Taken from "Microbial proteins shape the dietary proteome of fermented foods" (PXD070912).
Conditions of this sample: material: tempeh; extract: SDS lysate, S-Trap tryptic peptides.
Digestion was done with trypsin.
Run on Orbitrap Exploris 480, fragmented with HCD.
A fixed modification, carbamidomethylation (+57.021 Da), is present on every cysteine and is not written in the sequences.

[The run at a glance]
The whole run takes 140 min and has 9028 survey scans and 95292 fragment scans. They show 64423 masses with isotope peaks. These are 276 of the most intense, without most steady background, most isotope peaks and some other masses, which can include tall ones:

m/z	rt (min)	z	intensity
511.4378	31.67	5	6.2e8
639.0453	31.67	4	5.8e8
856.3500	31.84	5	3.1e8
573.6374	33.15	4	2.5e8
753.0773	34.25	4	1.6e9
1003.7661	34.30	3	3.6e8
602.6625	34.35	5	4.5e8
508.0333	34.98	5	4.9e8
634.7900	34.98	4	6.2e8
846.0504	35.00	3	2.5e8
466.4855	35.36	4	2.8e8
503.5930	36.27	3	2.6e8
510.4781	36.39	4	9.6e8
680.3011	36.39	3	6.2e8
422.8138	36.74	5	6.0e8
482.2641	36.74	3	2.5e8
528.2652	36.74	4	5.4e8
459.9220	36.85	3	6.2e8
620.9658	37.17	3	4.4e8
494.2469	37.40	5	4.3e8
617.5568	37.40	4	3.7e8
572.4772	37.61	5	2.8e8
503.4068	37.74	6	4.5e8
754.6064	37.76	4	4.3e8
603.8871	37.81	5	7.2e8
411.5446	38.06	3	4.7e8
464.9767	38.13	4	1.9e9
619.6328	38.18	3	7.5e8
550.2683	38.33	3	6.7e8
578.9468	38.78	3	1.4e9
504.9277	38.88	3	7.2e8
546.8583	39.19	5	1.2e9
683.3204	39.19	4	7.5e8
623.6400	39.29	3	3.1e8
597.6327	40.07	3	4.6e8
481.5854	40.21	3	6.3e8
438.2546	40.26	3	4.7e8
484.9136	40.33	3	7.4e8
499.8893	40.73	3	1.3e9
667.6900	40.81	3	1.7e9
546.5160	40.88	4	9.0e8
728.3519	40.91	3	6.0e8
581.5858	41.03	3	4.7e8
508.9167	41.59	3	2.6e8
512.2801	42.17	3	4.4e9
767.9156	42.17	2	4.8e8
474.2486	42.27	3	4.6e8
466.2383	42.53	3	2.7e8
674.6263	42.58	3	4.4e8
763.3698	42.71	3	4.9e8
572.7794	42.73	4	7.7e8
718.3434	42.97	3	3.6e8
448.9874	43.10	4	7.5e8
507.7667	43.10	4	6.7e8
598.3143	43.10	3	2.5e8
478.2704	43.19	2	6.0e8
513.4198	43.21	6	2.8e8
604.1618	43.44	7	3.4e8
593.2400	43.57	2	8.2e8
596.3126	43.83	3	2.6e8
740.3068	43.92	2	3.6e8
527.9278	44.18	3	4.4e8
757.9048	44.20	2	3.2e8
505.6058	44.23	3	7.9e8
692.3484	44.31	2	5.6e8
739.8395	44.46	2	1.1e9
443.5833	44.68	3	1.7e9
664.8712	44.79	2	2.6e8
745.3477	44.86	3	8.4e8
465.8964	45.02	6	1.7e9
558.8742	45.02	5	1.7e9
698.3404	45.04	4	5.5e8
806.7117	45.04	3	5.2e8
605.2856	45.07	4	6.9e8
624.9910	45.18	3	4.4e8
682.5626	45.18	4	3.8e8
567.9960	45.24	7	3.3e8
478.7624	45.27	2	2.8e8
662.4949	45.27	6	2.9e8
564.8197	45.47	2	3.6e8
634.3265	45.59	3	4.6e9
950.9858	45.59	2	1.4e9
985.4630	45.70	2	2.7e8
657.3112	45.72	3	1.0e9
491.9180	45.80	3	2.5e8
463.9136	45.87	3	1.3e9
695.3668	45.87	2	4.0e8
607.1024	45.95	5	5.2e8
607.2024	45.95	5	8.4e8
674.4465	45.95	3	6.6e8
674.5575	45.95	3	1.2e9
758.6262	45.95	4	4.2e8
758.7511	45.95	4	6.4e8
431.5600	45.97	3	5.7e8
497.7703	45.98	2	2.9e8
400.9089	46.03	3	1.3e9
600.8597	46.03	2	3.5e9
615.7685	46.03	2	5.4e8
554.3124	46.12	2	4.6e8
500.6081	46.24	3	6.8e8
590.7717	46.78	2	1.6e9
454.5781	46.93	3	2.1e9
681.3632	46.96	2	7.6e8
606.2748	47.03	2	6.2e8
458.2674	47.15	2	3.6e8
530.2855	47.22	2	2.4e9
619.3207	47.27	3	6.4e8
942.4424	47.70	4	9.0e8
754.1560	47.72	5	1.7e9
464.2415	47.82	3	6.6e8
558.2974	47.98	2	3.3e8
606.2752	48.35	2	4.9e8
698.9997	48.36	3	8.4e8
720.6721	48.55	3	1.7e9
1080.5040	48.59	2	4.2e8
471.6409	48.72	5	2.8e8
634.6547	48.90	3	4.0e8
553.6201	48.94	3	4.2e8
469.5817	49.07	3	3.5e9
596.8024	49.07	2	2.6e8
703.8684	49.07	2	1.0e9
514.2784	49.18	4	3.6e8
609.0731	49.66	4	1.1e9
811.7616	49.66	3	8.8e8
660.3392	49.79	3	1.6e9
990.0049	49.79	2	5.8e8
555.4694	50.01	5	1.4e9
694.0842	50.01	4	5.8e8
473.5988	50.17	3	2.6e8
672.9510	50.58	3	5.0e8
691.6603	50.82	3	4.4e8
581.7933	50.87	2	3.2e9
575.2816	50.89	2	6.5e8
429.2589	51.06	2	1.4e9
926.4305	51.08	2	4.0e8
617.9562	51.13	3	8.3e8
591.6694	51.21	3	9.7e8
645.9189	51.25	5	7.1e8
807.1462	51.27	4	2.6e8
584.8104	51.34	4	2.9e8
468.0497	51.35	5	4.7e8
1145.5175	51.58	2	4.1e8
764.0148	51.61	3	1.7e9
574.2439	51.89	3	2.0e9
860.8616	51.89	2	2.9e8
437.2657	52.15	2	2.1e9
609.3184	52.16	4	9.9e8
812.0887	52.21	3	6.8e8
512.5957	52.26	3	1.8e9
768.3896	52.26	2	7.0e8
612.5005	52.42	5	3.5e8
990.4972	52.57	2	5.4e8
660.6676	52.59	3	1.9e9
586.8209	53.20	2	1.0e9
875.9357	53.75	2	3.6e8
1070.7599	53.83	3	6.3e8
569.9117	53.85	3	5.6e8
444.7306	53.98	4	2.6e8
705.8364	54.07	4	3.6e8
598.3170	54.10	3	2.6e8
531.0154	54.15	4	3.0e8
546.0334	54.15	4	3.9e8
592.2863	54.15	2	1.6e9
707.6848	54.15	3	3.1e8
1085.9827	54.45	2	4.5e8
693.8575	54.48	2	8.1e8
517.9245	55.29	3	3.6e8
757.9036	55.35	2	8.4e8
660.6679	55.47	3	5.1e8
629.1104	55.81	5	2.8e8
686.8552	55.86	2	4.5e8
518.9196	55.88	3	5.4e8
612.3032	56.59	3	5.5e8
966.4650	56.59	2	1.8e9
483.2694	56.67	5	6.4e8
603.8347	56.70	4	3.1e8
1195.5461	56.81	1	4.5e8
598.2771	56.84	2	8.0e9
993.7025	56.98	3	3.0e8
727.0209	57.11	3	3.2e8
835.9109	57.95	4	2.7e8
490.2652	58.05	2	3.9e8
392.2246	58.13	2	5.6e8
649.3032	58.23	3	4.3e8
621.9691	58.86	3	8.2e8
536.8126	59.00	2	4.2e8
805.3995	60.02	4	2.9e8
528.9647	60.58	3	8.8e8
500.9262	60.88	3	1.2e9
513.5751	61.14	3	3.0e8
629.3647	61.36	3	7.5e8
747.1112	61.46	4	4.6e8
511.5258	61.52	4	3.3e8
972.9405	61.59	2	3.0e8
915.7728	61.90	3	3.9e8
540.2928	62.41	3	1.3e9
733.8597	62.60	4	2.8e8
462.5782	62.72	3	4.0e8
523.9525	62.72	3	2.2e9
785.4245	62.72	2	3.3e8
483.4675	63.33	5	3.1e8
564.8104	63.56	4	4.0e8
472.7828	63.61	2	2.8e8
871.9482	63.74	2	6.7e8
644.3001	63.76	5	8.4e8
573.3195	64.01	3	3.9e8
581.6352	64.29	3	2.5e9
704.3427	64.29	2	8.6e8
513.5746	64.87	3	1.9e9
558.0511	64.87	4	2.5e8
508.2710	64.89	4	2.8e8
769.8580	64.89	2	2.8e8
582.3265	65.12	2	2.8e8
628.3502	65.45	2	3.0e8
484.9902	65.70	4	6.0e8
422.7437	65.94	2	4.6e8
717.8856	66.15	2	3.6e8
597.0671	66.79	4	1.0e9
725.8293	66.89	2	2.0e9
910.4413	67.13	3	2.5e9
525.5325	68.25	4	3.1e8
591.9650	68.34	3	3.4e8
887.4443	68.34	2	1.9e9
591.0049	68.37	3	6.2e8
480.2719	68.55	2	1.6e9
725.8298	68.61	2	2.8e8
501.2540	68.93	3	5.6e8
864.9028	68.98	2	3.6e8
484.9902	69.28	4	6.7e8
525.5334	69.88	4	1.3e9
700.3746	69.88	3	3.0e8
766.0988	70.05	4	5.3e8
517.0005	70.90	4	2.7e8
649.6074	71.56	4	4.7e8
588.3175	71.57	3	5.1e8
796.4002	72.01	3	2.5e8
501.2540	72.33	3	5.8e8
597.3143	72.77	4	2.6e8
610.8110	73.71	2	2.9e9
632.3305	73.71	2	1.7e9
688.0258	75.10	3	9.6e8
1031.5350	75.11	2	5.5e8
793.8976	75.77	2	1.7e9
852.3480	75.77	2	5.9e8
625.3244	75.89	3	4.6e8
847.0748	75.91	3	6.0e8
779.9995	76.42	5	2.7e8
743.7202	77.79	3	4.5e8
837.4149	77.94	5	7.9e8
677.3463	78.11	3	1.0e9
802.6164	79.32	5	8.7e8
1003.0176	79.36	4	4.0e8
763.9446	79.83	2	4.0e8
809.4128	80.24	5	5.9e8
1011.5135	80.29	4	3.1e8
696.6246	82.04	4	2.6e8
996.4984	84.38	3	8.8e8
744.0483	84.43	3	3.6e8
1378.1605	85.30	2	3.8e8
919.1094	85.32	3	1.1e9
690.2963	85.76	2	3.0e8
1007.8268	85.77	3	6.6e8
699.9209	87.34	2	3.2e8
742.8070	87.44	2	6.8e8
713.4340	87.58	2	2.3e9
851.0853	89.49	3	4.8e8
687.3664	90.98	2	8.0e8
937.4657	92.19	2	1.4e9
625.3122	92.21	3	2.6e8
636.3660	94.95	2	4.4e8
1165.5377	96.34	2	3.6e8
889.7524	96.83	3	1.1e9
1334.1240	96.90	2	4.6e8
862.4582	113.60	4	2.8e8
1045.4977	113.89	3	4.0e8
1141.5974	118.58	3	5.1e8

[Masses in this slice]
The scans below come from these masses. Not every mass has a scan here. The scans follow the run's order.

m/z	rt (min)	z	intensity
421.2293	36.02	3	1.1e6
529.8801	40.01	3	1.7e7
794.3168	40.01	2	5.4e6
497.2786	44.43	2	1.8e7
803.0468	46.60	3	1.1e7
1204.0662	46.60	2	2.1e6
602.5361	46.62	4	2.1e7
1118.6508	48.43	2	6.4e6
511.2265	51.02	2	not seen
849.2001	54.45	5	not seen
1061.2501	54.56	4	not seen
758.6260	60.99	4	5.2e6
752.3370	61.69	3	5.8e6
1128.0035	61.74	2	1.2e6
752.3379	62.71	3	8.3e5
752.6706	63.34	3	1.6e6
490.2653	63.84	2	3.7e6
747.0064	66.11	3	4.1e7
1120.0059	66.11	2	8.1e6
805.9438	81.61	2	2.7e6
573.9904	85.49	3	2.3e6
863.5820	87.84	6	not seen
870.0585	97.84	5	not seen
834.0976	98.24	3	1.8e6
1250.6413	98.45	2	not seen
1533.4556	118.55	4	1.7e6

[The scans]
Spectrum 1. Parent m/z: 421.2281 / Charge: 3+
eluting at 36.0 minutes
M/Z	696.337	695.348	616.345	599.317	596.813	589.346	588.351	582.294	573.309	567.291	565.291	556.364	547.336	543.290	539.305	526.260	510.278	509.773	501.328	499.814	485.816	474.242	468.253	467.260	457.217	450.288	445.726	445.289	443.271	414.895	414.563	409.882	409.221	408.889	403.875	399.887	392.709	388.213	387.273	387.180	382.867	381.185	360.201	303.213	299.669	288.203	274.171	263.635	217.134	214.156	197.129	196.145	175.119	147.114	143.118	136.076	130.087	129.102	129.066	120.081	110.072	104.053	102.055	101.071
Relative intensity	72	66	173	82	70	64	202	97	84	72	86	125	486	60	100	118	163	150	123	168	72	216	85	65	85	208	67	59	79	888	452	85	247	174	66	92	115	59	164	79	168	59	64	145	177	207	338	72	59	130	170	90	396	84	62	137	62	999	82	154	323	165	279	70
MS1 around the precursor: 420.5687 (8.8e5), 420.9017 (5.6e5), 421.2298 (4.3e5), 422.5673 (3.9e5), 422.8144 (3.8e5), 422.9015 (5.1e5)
Peak identities:
175.119,y1 +R
288.203,y2 +L
387.273,y3 +V
588.351,y5 +SN
360.201,y6²⁺ +M
567.291,y9²⁺ +REE
543.290,b4
381.185,b6²⁺ +MS
526.260,b4-NH3
263.635,b4-NH3²⁺
102.055,imm(E)
104.053,imm(M)
Top hit: KREEMSNVLR (95%)

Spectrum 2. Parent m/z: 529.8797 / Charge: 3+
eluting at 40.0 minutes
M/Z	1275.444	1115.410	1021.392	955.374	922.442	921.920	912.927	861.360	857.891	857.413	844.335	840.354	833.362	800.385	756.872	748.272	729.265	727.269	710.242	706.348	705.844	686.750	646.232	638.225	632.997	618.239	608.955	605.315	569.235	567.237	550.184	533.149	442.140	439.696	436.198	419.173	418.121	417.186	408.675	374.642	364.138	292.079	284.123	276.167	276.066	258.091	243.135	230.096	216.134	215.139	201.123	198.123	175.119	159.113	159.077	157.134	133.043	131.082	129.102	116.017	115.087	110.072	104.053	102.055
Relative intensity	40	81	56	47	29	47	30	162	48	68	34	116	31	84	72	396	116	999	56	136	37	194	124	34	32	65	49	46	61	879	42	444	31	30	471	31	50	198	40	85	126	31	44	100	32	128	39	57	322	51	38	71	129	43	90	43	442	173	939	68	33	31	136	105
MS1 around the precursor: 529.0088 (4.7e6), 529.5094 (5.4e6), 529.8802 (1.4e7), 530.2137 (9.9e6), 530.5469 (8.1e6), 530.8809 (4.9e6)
Peak identities:
175.119,y1 +R
276.167,y2 +T
436.198,y3 +C
567.237,y4 +M
284.123,y4²⁺
727.269,y5 +C
364.138,y5²⁺
840.354,y6 +L
955.374,y7 +D
1115.410,y8 +C
1275.444,y9 +C
638.225,y9²⁺
686.750,y10²⁺ +P
216.134,b2 +SK
748.272,b6
374.642,b6²⁺
861.360,b7 +L
1021.392,b8 +C
419.173,y3-NH3
710.242,y5-NH3
198.123,b2-H2O
844.335,b7-NH3
833.362,a7
230.096,int PC-CO
258.091,int PC
276.066,int CD
292.079,int CM
418.121,int PCC
533.149,int PCCD
646.232,int PCCDL
104.053,imm(M)
133.043,imm(C(cam))
Top hit: SKPCCDLCMCTR (98%)

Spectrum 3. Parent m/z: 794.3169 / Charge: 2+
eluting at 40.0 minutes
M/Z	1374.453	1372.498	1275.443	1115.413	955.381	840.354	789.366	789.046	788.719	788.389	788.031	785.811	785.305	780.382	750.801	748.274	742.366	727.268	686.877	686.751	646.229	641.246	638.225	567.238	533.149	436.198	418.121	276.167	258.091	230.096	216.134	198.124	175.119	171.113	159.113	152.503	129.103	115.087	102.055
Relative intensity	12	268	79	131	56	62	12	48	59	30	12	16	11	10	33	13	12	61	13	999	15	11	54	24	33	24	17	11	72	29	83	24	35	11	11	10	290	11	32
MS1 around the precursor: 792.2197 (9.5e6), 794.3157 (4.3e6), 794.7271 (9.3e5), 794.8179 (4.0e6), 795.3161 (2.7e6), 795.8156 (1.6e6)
The same neutral mass as scan 2, in a different charge state and at about the same time. The peaks in common include scan 2's y4, y5, y6, y7, y8, y9, y9²⁺ and y10²⁺.
Peak identities:
175.119,y1 +R
276.167,y2 +T
436.198,y3 +C
567.238,y4 +M
727.268,y5 +C
840.354,y6 +L
955.381,y7 +D
1115.413,y8 +C
1275.443,y9 +C
638.225,y9²⁺
1372.498,y10 +P
686.751,y10²⁺
750.801,y11²⁺ +K
216.134,b2 +SK
748.274,b6
198.124,b2-H2O
785.305,precursor-H2O²⁺
230.096,int PC-CO
258.091,int PC
418.121,int PCC
533.149,int PCCD
646.229,int PCCDL
785.811,precursor-H2O²⁺ iso1
Top hit: SKPCCDLCMCTR (99%)

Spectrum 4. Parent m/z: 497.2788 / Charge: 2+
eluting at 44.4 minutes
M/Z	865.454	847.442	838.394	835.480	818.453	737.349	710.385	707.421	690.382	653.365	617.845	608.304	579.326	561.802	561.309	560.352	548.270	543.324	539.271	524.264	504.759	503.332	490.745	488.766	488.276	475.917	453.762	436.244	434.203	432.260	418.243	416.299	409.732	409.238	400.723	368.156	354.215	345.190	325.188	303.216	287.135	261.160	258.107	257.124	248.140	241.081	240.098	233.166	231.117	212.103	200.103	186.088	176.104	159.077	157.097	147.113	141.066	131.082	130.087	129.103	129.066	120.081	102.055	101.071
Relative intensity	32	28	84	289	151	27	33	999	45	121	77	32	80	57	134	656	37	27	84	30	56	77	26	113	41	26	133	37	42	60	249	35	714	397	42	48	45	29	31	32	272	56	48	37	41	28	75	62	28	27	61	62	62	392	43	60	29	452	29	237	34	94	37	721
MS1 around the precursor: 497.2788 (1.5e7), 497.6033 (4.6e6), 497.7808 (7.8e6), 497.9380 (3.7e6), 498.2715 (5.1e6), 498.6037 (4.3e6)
Peak identities:
147.113,y1 +K
303.216,y2 +R
416.299,y3 +L
503.332,y4 +S
560.352,y5 +G
707.421,y6 +F
354.215,y6²⁺
835.480,y7 +Q
418.243,y7²⁺
453.762,y8²⁺ +A
159.077,b2 +SA
287.135,b3 +Q
434.203,b4 +F
847.442,b8
129.103,y1-H2O
130.087,y1-NH3
543.324,y5-NH3
818.453,y7-NH3
409.238,y7-H2O²⁺
409.732,y7-NH3²⁺
141.066,b2-H2O
131.082,a2
488.276,precursor-H2O²⁺
488.766,precursor-NH3²⁺
200.103,int AQ
101.071,imm(Q)
120.081,imm(F)
Top hit: SAQFGSLRK (99%)

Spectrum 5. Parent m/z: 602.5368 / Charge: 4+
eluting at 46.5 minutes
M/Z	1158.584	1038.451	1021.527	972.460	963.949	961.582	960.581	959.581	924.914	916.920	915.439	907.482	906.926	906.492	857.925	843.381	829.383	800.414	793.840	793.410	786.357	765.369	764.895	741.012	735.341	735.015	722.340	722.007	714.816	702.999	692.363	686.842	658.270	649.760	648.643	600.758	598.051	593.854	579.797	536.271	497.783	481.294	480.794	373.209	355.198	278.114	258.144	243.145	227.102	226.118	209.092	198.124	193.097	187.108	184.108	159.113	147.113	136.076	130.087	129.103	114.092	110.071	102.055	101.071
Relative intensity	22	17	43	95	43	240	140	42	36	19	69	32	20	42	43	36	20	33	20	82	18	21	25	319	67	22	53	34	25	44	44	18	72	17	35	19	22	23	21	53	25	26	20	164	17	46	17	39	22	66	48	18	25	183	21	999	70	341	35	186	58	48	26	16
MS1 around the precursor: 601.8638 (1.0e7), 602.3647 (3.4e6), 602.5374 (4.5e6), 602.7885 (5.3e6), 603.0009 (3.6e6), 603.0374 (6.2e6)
Peak identities:
147.113,y1 +K
373.209,y3 +PE
536.271,y4 +Y
692.363,y6 +GV
793.410,y7 +T
906.492,y8 +I
1021.527,y9 +D
1158.584,y10 +H
579.797,y10²⁺
764.895,y13²⁺ +NKQ
800.414,y14²⁺ +A
857.925,y15²⁺ +D
915.439,y16²⁺ +D
972.460,y17²⁺ +N
648.643,y17³⁺
702.999,y18³⁺ +Y
722.007,y19³⁺ +G
741.012,y20³⁺ +G
187.108,b2 +SV
129.103,y1-H2O
130.087,y1-NH3
258.144,y2-H2O
355.198,y3-H2O
906.926,y16-NH3²⁺
963.949,y17-NH3²⁺
226.118,b3-H2O
159.113,a2
209.092,int PE-H2O
227.102,int PE
243.145,int NK
278.114,int YN
101.071,imm(Q)
102.055,imm(E)
110.071,imm(H)
136.076,imm(Y)
722.340,y19³⁺ iso1
Top hit: SVGGYNDDANKQHDITGVYPEK (99%)

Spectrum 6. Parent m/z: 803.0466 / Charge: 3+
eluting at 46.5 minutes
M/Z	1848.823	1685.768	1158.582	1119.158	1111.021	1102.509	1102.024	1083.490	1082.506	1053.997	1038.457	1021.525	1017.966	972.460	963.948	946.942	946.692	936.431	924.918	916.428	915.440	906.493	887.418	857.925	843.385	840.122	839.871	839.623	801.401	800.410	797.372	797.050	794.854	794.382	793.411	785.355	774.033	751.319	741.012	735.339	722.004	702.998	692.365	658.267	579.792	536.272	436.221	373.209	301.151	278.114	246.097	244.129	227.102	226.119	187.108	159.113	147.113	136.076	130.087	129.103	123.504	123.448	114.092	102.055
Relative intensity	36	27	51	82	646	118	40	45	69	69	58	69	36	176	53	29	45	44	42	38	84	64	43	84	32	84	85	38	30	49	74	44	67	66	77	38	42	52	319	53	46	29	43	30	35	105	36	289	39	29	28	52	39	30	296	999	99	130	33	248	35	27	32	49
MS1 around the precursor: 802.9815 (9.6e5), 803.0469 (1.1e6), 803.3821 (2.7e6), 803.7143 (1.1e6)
The same neutral mass as scan 5, in a different charge state and at about the same time. Shared peaks include that scan's y10, y10²⁺, y14²⁺, y15²⁺, y16²⁺, y17²⁺, y19³⁺ and y20³⁺.
Peak identities:
147.113,y1 +K
373.209,y3 +PE
536.272,y4 +Y
692.365,y6 +GV
793.411,y7 +T
906.493,y8 +I
1021.525,y9 +D
1158.582,y10 +H
579.792,y10²⁺
800.410,y14²⁺
857.925,y15²⁺ +D
915.440,y16²⁺ +D
972.460,y17²⁺ +N
1053.997,y18²⁺ +Y
1082.506,y19²⁺ +G
722.004,y19³⁺
1111.021,y20²⁺ +G
741.012,y20³⁺
774.033,y21³⁺ +V
187.108,b2 +SV
244.129,b3 +G
301.151,b4 +G
751.319,b14²⁺
936.431,b18²⁺
1017.966,b19²⁺ +Y
129.103,y1-H2O
130.087,y1-NH3
963.948,y17-NH3²⁺
1102.509,y20-NH3²⁺
226.119,b3-H2O
159.113,a2
797.372,precursor-NH3³⁺
227.102,int PE
278.114,int YN
102.055,imm(E)
136.076,imm(Y)
Top hit: SVGGYNDDANKQHDITGVYPEK (99%)

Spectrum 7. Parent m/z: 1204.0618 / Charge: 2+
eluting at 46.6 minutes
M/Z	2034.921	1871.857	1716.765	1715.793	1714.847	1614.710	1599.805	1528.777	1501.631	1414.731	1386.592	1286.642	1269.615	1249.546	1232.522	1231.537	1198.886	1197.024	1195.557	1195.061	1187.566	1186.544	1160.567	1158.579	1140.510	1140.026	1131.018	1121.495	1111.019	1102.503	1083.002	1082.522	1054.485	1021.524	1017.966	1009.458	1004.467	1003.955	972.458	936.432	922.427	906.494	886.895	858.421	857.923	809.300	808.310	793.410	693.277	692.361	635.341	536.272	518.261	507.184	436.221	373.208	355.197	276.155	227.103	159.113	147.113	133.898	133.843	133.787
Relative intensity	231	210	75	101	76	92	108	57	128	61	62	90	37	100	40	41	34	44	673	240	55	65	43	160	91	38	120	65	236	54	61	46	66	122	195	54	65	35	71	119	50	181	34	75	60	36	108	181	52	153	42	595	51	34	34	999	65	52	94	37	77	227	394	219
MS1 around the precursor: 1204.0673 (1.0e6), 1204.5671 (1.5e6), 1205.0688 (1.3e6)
The same neutral mass as scan 6, at another charge and at about the same time. Shared peaks include scan 6's y6, y7, y8, y9, y10, y15²⁺, y17²⁺ and y20²⁺.
Peak identities:
147.113,y1 +K
276.155,y2 +E
373.208,y3 +P
536.272,y4 +Y
635.341,y5 +V
692.361,y6 +G
793.410,y7 +T
906.494,y8 +I
1021.524,y9 +D
1158.579,y10 +H
1286.642,y11 +Q
1414.731,y12 +K
1528.777,y13 +N
1599.805,y14 +A
1714.847,y15 +D
857.923,y15²⁺
972.458,y17²⁺ +ND
1111.019,y20²⁺ +GGY
693.277,b7
808.310,b8 +D
1121.495,b11 +ANK
1249.546,b12 +Q
1386.592,b13 +H
1501.631,b14 +D
1614.710,b15 +I
886.895,b17²⁺ +TG
1871.857,b18 +V
936.432,b18²⁺
2034.921,b19 +Y
1017.966,b19²⁺
1131.018,b21²⁺ +PE
355.197,y3-H2O
518.261,y4-H2O
1269.615,y11-NH3
1102.503,y20-NH3²⁺
1231.537,b12-H2O
1232.522,b12-NH3
1009.458,b19-NH3²⁺
159.113,a2
1195.061,precursor-H2O²⁺
1195.557,precursor-NH3²⁺
227.103,int PE
858.421,y15²⁺ iso1
Top hit: SVGGYNDDANKQHDITGVYPEK (99%)

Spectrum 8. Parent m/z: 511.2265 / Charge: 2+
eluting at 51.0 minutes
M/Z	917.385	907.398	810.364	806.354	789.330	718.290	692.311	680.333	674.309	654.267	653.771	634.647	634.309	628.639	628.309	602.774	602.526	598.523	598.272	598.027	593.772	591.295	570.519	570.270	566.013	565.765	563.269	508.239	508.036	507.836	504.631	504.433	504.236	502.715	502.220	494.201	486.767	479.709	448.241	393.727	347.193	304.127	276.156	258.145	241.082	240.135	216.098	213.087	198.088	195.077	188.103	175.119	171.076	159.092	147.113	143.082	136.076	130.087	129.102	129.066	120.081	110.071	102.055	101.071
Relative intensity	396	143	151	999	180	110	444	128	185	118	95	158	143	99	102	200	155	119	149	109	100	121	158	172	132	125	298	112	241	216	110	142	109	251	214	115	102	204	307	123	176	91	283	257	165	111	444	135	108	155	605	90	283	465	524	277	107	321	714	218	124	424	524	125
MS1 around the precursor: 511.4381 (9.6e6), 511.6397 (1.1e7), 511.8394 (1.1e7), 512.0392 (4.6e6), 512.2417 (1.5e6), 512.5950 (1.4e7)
Peak identities:
147.113,y1 +K
276.156,y2 +E
347.193,y3 +A
448.241,y4 +T
563.269,y5 +D
692.311,y6 +E
806.354,y7 +N
907.398,y8 +T
216.098,b2 +NT
129.102,y1-H2O
130.087,y1-NH3
258.145,y2-H2O
789.330,y7-NH3
198.088,b2-H2O
188.103,a2
502.220,precursor-H2O²⁺
502.715,precursor-NH3²⁺
102.055,imm(E)
Top hit: NTNEDTAEK (99%)

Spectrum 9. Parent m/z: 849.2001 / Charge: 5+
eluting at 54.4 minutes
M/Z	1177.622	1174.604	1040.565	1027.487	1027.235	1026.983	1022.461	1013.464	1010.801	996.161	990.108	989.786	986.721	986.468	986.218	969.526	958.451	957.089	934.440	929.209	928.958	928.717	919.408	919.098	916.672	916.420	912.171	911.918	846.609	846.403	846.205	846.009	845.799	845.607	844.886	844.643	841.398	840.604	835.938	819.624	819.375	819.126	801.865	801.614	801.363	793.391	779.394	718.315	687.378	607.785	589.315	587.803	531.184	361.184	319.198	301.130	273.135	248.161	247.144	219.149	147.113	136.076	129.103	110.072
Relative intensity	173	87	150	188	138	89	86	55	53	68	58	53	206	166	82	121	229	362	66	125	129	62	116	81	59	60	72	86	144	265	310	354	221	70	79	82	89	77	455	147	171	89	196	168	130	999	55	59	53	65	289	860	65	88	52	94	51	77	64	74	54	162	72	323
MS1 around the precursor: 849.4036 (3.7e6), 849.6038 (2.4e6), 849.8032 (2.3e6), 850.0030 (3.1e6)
Peak identities:
147.113,y1 +K
248.161,y2 +T
319.198,y3 +A
969.526,y9
1040.565,y10 +A
1177.622,y11 +H
589.315,y11²⁺
687.378,y13²⁺ +PV
301.130,b2 +HY
531.184,b4 +DD
607.785,b10²⁺
957.089,b24³⁺
1022.461,b26³⁺ +PV
129.103,y1-H2O
273.135,a2
845.607,precursor-H2O⁵⁺
845.799,precursor-NH3⁵⁺
110.072,imm(H)
136.076,imm(Y)
Top hit: HYDDQGRKVDEYGNVERQTDEYGNPVHATSVTYVATK (90%)

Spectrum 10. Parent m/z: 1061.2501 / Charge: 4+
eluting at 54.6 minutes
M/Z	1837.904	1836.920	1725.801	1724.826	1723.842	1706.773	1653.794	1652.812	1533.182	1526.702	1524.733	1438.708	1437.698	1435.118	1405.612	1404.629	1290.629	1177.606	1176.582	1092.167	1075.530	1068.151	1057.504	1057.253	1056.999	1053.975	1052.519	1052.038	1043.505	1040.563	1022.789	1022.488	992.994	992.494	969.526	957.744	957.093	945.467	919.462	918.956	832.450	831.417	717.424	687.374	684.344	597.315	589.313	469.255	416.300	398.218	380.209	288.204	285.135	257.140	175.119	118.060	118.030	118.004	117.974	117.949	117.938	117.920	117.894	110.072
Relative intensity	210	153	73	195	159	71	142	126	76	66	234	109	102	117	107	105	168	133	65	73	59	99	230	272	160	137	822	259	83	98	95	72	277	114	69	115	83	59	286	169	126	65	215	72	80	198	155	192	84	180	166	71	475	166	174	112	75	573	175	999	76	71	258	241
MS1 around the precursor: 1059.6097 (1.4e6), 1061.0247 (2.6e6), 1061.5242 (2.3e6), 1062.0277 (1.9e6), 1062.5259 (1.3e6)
Same neutral mass as scan 9, in a different charge state and at about the same time. Recurring here: scan 9's b24³⁺, y9, y10, y11, y11²⁺ and y13²⁺.
Peak identities:
969.526,y9
1040.563,y10 +A
1177.606,y11 +H
589.313,y11²⁺
687.374,y13²⁺ +PV
1836.920,y17
918.956,y17²⁺
1435.118,b24²⁺
957.093,b24³⁺
1533.182,b26²⁺ +PV
1068.151,b27³⁺ +H
1056.999,precursor-NH3⁴⁺
110.072,imm(H)
919.462,y17²⁺ iso1
1057.253,precursor-NH3⁴⁺ iso1
1057.504,precursor-NH3⁴⁺ iso2
Top hit: HYDDQGRKVDEYGNVERQTDEYGNPVHATSVTYVATK (60%)
Likely co-fragmented peptide: HFLAQSFNTNEDTAEKLR (2+), giving y1 175.119, b2 285.135, y2 288.204, b3 398.218, y3 416.300, b4 469.255, b5 597.315, b6 684.344, y6 717.424, b7 831.417, y7 832.450, y9 1075.530, y10 1176.582, y11 1290.629, y12 1437.698, y13 1524.733

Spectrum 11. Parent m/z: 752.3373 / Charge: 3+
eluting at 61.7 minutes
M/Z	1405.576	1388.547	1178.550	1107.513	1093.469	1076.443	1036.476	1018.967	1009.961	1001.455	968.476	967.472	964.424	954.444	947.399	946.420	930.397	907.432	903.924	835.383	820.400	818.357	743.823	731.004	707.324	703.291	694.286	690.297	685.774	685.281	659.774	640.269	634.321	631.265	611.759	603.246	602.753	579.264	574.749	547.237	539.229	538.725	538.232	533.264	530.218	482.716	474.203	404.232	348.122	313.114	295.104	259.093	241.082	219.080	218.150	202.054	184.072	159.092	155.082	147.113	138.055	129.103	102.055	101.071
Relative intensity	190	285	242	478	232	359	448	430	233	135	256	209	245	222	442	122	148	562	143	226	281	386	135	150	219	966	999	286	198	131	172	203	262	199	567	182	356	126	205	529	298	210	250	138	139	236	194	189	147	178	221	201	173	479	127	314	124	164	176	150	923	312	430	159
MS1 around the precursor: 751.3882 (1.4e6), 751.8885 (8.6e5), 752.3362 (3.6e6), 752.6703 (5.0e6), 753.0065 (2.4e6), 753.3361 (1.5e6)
Peak identities:
147.113,y1 +K
218.150,y2 +A
404.232,y3 +W
634.321,y5 +TE
820.400,y6 +W
907.432,y7 +S
1036.476,y8 +E
1107.513,y9 +A
1178.550,y10 +A
903.924,y16²⁺
954.444,y17²⁺ +T
1018.967,y18²⁺ +E
219.080,b2 +AM[+15.9949]
348.122,b3 +E
539.229,b10²⁺
574.749,b11²⁺ +A
129.103,y1-H2O
1009.961,y18-H2O²⁺
155.082,b2-CH4SO
930.397,b9-H2O
731.004,precursor-CH4SO³⁺
474.203,int AESW
101.071,imm(Q)
102.055,imm(E)
159.092,imm(W)
Top hit: AM[+15.9949]ETGKEGQEAAESWTEWAK (99%)

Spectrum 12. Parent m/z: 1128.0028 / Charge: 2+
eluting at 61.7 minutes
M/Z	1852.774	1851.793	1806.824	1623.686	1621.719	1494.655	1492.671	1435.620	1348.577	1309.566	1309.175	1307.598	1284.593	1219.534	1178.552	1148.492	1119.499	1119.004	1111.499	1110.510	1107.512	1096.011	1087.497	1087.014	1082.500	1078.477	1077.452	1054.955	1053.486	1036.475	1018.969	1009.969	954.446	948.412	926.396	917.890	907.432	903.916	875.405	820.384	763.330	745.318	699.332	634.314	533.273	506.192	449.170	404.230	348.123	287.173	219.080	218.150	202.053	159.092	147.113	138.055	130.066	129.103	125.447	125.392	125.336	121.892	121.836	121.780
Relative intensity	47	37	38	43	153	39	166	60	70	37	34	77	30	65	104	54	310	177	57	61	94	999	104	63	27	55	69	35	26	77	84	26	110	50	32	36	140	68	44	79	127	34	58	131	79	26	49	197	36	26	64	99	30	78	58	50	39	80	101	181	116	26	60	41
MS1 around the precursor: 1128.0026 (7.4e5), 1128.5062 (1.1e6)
The same neutral mass as scan 11, in a different charge state and at about the same time. Recurring here: that scan's y5, y7, y8, y9, y10, y16²⁺, y17²⁺ and y18²⁺.
Peak identities:
147.113,y1 +K
218.150,y2 +A
404.230,y3 +W
533.273,y4 +E
634.314,y5 +T
907.432,y7 +SW
1036.475,y8 +E
1107.512,y9 +A
1178.552,y10 +A
1307.598,y11 +E
1492.671,y13 +GQ
1621.719,y14 +E
875.405,y15²⁺ +K
1806.824,y16 +G
903.916,y16²⁺
954.446,y17²⁺ +T
1018.969,y18²⁺ +E
219.080,b2 +AM[+15.9949]
348.123,b3 +E
449.170,b4 +T
506.192,b5 +G
763.330,b7 +KE
948.412,b9 +GQ
1077.452,b10 +E
1148.492,b11 +A
1219.534,b12 +A
1348.577,b13 +E
1435.620,b14 +S
1851.793,b17 +WTE
926.396,b17²⁺
1054.955,b19²⁺ +WA
129.103,y1-H2O
1009.969,y18-H2O²⁺
699.332,b7-CH4SO
745.318,b7-H2O
1119.004,precursor-H2O²⁺
1119.499,precursor-NH3²⁺
287.173,int TGK
159.092,imm(W)
Top hit: AM[+15.9949]ETGKEGQEAAESWTEWAK (99%)

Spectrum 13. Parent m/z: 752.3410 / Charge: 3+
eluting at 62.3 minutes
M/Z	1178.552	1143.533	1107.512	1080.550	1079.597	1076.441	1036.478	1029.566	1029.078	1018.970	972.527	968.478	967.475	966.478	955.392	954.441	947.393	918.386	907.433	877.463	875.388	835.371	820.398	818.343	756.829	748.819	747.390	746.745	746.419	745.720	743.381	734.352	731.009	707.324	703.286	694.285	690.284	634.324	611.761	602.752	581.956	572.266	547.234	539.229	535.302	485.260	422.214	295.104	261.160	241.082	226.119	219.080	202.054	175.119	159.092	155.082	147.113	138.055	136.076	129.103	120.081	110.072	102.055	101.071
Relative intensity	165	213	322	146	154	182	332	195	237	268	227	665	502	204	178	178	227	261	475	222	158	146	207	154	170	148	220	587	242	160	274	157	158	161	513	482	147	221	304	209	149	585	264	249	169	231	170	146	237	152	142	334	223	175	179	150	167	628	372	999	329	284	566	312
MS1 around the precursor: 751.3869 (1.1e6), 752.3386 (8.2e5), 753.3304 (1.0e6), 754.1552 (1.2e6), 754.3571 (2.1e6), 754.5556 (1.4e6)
The same neutral mass as scan 12, at another charge. The peaks in common include scan 12's y1, y5, y7, y8, y9, y10, y17²⁺ and y18²⁺.
Peak identities:
147.113,y1 +K
634.324,y5
820.398,y6 +W
907.433,y7 +S
1036.478,y8 +E
1107.512,y9 +A
1178.552,y10 +A
954.441,y17²⁺
1018.970,y18²⁺ +E
219.080,b2 +AM[+15.9949]
539.229,b10²⁺
129.103,y1-H2O
155.082,b2-CH4SO
731.009,precursor-CH4SO³⁺
101.071,imm(Q)
102.055,imm(E)
159.092,imm(W)
Top hit: AM[+15.9949]ETGKEGQEAAESWTEWAK (90%)

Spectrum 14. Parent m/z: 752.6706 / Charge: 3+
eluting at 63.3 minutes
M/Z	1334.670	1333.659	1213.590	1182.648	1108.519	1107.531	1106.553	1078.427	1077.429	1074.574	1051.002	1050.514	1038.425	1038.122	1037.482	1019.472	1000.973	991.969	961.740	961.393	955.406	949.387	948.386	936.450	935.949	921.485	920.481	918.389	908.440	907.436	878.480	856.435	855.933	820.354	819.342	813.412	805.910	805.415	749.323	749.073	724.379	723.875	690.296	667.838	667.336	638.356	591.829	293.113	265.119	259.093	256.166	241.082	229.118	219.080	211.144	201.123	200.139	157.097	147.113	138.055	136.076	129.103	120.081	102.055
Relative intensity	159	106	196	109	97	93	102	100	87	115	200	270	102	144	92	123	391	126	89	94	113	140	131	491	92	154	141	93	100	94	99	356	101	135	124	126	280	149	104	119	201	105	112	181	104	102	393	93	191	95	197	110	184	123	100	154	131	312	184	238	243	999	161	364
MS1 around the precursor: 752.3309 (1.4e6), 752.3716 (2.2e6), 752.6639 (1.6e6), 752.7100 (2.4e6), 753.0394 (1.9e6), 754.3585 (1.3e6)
Peak identities:
147.113,y1 +K
907.436,y7
1107.531,y9 +AE
1019.472,y18²⁺
219.080,b2 +AM[+15.9949]
820.354,b8
949.387,b9 +Q[+0.9840]
1078.427,b10 +E
129.103,y1-H2O
200.139,y2-H2O
201.123,y2-NH3
102.055,imm(E)
908.440,y7 iso1
Top hit: AM[+15.9949]ETGKEGQ[+0.9840]EAAESWTEWAK (45%); else AM[+15.9949]ETGKEGQEAAESWTEWAK at M+1 (15%)
Either deamidation, or the instrument picked a heavier isotope.

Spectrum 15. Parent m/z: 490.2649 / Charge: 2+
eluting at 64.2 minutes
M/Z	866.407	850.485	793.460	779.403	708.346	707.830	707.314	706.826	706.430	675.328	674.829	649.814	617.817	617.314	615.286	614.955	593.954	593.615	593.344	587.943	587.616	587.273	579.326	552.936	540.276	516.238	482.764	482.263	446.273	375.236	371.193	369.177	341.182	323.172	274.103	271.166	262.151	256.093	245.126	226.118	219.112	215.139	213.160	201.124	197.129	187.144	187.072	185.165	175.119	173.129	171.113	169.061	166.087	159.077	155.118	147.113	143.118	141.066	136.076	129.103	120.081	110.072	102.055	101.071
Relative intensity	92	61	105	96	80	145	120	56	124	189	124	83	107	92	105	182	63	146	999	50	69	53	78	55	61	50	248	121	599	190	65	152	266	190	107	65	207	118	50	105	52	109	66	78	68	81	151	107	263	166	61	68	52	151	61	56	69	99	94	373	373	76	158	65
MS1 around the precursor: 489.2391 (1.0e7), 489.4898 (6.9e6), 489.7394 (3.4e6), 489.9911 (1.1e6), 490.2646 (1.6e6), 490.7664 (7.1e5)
Peak identities:
175.119,y1 +R
262.151,y2 +S
375.236,y3 +I
446.273,y4 +A
593.344,y5 +F
706.430,y6 +I
793.460,y7 +S
850.485,y8 +G
187.072,b2 +EG
274.103,b3 +S
245.126,y2-NH3
169.061,b2-H2O
256.093,b3-H2O
369.177,b4-H2O
102.055,a1
159.077,a2
173.129,int SI-CO
201.124,int SI
219.112,int FA
120.081,imm(F)
Top hit: EGSIFAISR (99%)

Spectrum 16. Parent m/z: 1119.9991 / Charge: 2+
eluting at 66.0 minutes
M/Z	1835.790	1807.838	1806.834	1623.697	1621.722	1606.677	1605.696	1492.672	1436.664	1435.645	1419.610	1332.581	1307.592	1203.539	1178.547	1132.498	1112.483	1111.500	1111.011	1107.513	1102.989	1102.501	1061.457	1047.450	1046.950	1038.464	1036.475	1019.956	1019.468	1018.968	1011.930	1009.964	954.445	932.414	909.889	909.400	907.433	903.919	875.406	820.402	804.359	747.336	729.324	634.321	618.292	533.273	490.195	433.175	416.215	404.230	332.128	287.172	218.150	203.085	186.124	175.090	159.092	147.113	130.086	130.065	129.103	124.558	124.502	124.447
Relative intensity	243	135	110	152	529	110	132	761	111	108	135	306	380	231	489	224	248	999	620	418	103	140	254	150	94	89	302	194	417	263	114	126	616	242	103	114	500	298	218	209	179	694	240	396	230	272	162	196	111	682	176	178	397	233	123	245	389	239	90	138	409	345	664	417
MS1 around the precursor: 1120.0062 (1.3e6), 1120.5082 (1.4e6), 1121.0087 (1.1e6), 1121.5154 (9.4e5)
Compared with scan 11, this peptide measures about 16.01 Da lighter. The peaks in common include that scan's y6, y7, y8, y9, y10, y16²⁺, y17²⁺ and y18²⁺.
Peak identities:
147.113,y1 +K
218.150,y2 +A
404.230,y3 +W
533.273,y4 +E
634.321,y5 +T
820.402,y6 +W
907.433,y7 +S
1036.475,y8 +E
1107.513,y9 +A
1178.547,y10 +A
1307.592,y11 +E
1435.645,y12 +Q
1492.672,y13 +G
1621.722,y14 +E
875.406,y15²⁺ +K
1806.834,y16 +G
903.919,y16²⁺
954.445,y17²⁺ +T
1018.968,y18²⁺ +E
203.085,b2 +AM
332.128,b3 +E
433.175,b4 +T
490.195,b5 +G
618.292,b6 +K
747.336,b7 +E
804.359,b8 +G
932.414,b9 +Q
1061.457,b10 +E
1132.498,b11 +A
1203.539,b12 +A
1332.581,b13 +E
1419.610,b14 +S
1605.696,b15 +W
1835.790,b17 +TE
1046.950,b19²⁺ +WA
129.103,y1-H2O
130.086,y1-NH3
1009.964,y18-H2O²⁺
729.324,b7-H2O
175.090,a2
1111.500,precursor-NH3²⁺
186.124,int GK
287.172,int TGK
416.215,int ETGK
159.092,imm(W)
1019.468,y18²⁺ iso1
1047.450,b19²⁺ iso1
1807.838,y16 iso1
Top hit: AMETGKEGQEAAESWTEWAK (99%)

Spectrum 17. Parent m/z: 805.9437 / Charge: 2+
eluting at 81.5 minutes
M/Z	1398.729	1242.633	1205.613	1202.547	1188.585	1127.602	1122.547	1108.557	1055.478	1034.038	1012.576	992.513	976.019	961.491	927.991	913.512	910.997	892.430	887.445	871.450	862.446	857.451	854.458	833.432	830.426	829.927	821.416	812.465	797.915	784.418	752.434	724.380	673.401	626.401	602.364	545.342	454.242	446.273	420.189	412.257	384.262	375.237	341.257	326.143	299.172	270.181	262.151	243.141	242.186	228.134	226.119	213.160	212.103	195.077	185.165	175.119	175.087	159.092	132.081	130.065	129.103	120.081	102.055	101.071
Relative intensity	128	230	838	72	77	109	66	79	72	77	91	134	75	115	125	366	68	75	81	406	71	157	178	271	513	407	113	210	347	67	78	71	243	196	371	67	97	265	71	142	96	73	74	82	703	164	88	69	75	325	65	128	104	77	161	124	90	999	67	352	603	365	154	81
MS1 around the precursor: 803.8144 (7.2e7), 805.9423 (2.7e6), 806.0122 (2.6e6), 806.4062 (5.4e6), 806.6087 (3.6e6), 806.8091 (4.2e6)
Peak identities:
175.119,y1 +R
626.401,y5
812.465,y7 +GE
913.512,y8 +T
1012.576,y9 +V
1127.602,y10 +D
1242.633,y11 +D
1398.729,y13 +GV
213.160,b2 +VL
270.181,b3 +G
185.165,a2
242.186,a3
101.071,imm(Q)
102.055,imm(E)
Top hit: VLGVDDVTGEPLIQR (99%)

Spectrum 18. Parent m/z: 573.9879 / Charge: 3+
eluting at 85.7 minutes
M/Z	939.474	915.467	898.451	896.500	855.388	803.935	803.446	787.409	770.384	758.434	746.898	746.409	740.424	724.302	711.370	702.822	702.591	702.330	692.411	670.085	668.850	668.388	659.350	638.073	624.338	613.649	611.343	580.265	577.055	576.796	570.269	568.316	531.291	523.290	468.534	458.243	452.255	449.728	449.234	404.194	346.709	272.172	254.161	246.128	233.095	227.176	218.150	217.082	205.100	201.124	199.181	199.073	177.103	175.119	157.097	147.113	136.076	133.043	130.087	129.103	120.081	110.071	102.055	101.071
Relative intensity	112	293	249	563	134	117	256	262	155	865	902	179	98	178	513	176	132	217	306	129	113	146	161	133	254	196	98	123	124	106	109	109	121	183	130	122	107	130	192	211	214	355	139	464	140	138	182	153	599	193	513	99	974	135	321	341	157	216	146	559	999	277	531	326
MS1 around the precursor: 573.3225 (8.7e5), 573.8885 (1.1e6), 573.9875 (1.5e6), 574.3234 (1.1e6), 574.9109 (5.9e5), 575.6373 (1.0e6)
Peak identities:
147.113,y1 +K
218.150,y2 +A
452.255,y4 +SF
523.290,y5 +A
624.338,y6 +T
711.370,y7 +S
939.474,y9 +DL
758.434,y14²⁺
205.100,b2 +GF
458.243,b4 +PR
668.388,b6 +PL
896.500,b8 +LD
787.409,b15²⁺
129.103,y1-H2O
130.087,y1-NH3
201.124,y2-NH3
177.103,a2
568.316,precursor-NH3³⁺
692.411,int PRPLLD
120.081,imm(F)
Top hit: GFPRPLLDLSTASFAK (99%)

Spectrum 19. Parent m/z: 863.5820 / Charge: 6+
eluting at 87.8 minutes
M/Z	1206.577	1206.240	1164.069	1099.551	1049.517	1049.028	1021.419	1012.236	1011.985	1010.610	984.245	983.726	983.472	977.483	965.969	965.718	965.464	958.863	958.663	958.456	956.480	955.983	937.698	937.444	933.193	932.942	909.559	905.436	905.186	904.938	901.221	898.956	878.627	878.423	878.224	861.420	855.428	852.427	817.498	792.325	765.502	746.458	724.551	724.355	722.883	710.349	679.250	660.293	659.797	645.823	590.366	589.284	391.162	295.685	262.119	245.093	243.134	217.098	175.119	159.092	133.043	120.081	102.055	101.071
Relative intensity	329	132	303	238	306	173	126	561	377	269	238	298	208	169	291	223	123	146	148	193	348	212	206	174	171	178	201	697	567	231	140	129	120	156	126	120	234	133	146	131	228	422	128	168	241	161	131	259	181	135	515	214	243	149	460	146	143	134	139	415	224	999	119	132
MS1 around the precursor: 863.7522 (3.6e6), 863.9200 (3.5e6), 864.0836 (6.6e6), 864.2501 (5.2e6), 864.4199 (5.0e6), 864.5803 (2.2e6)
Peak identities: none made
Top hit: unidentified

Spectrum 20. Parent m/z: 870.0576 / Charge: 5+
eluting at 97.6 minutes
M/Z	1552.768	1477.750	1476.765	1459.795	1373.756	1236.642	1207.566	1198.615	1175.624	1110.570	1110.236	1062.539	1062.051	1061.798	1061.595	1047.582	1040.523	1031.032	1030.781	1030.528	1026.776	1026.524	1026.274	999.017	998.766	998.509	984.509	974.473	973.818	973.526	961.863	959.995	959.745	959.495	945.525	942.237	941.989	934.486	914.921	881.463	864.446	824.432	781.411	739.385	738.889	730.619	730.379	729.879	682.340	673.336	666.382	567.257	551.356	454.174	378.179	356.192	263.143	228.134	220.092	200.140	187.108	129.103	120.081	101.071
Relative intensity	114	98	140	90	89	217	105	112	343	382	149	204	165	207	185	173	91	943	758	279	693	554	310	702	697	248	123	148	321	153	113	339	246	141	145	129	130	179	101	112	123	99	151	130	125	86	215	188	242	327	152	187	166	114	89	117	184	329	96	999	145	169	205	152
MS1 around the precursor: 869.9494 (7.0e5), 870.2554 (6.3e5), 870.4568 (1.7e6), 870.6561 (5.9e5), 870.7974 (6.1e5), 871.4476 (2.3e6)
Peak identities:
1477.750,y26²⁺
228.134,b2 +NI
973.526,b17-H2O²⁺
200.140,a2
101.071,imm(Q)
120.081,imm(F)
Top hit: NIVRLLGFIHNDIDVMIVYEFMHN[-17.0265]GNLGEALHGRQATR (5%); else NIVRLLGFLHNDIDVMIVYEFMHN[-17.0265]GNLGEALHGRQATR (5%); else NIVRLLGFIHNDIDVMIVYEFMHNGN[-17.0265]LGEALHGRQATR (5%); else NIVRLLGFIHN[-17.0265]DIDVMIVYEFMHNGNLGEALHGRQATR (5%)

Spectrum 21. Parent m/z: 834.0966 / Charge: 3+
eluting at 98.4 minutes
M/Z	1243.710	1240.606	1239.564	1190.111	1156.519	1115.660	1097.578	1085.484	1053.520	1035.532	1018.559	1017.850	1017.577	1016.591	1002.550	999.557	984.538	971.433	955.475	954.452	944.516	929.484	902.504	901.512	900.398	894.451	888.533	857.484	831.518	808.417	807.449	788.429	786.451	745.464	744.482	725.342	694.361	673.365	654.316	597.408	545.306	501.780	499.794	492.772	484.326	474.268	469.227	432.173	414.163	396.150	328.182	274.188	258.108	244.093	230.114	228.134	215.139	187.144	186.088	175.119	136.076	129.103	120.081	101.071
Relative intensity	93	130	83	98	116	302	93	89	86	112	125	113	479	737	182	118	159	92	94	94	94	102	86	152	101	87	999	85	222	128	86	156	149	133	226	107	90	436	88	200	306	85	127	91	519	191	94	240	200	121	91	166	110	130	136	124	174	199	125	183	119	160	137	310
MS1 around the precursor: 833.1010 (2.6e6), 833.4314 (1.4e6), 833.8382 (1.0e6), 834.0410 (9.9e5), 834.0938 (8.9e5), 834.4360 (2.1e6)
Peak identities:
175.119,y1 +R
274.188,y2 +V
484.326,y4 +PI
597.408,y5 +L
744.482,y6 +F
831.518,y7 +S
888.533,y8 +G
1016.591,y9 +Q
1115.660,y10 +V
1243.710,y11 +Q
857.484,y16²⁺
244.093,b3 +AGD
432.173,b5 +ST
900.398,b9
971.433,b10 +A
1085.484,b11 +N
1156.519,b12 +A
999.557,y9-NH3
499.794,y9-H2O²⁺
414.163,b5-H2O
1239.564,b13-H2O
101.071,a2
186.088,int AN
228.134,int QV
230.114,int TQ
654.316,int PEELAN
120.081,imm(F)
Top hit: AGDSTPEELANATQVQGSFLPIVR (99%)

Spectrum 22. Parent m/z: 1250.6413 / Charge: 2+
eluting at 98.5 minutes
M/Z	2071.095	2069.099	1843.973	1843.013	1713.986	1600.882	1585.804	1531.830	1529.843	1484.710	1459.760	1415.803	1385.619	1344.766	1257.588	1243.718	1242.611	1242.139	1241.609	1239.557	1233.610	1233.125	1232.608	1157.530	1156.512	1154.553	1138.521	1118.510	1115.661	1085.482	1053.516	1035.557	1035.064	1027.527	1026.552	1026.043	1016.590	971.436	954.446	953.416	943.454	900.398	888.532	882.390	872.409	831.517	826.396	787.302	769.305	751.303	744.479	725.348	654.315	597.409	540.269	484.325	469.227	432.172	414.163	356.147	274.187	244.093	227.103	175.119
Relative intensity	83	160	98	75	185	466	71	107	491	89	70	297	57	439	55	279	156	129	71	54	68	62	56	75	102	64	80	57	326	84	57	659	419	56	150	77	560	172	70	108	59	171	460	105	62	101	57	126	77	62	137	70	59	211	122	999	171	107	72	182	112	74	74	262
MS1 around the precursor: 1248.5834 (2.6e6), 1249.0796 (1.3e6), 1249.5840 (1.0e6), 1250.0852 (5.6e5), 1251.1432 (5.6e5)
The same neutral mass as scan 21, in a different charge state and at about the same time. Recurring here: that scan's y4, y5, y6, y7, y8, y9, y10 and y11.
Peak identities:
175.119,y1 +R
274.187,y2 +V
484.325,y4 +PI
597.409,y5 +L
744.479,y6 +F
831.517,y7 +S
888.532,y8 +G
1016.590,y9 +Q
1115.661,y10 +V
1243.718,y11 +Q
1344.766,y12 +T
1415.803,y13 +A
1529.843,y14 +N
1600.882,y15 +A
1843.013,y17 +EL
2069.099,y19 +PE
1035.064,y19²⁺
244.093,b3 +AGD
432.172,b5 +ST
900.398,b9
971.436,b10 +A
1085.482,b11 +N
1156.512,b12 +A
1385.619,b14 +TQ
1026.043,y19-H2O²⁺
1026.552,y19-NH3²⁺
414.163,b5-H2O
769.305,b8-H2O
882.390,b9-H2O
953.416,b10-H2O
1239.557,b13-H2O
227.103,int PE
356.147,int PEE
469.227,int PEEL
540.269,int PEELA
654.315,int PEELAN
1035.557,y19²⁺ iso1
Top hit: AGDSTPEELANATQVQGSFLPIVR (99%)

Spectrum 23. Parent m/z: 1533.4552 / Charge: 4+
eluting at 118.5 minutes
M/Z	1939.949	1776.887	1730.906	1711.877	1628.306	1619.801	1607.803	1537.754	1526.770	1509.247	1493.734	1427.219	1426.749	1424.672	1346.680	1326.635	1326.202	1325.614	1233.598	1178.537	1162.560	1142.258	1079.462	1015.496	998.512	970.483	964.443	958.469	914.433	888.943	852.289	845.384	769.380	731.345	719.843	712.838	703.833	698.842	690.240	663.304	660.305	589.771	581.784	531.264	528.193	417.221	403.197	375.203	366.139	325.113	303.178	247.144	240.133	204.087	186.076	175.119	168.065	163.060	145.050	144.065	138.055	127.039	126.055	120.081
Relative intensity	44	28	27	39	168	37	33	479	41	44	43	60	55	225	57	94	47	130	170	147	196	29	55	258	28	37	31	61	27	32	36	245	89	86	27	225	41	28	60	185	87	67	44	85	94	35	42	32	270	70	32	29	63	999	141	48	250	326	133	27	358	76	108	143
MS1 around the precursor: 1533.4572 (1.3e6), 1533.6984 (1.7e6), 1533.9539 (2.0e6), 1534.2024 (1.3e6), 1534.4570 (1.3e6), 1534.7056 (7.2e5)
Peak identities: none made
Top hit: none found

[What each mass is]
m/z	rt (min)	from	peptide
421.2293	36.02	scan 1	KREEMSNVLR
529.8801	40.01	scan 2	SKPCCDLCMCTR
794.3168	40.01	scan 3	SKPCCDLCMCTR
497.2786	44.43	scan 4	SAQFGSLRK
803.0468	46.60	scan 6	SVGGYNDDANKQHDITGVYPEK
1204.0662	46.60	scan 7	SVGGYNDDANKQHDITGVYPEK
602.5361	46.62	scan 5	SVGGYNDDANKQHDITGVYPEK
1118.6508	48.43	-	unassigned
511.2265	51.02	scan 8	NTNEDTAEK
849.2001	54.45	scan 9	HYDDQGRKVDEYGNVERQTDEYGNPVHATSVTYVATK
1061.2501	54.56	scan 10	HYDDQGRKVDEYGNVERQTDEYGNPVHATSVTYVATK (uncertain)
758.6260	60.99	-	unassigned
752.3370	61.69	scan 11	AM[+15.9949]ETGKEGQEAAESWTEWAK
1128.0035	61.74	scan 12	AM[+15.9949]ETGKEGQEAAESWTEWAK
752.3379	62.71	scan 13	AM[+15.9949]ETGKEGQEAAESWTEWAK
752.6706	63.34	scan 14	AM[+15.9949]ETGKEGQ[+0.9840]EAAESWTEWAK (only a guess)
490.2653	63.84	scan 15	EGSIFAISR
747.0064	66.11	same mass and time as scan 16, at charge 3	AMETGKEGQEAAESWTEWAK
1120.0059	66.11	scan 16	AMETGKEGQEAAESWTEWAK
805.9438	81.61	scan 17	VLGVDDVTGEPLIQR
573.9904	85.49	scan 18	GFPRPLLDLSTASFAK
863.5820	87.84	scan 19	unassigned
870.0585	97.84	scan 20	NIVRLLGFIHNDIDVMIVYEFMHN[-17.0265]GNLGEALHGRQATR (only a guess)
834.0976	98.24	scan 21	AGDSTPEELANATQVQGSFLPIVR
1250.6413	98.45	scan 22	AGDSTPEELANATQVQGSFLPIVR
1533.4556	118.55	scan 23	unassigned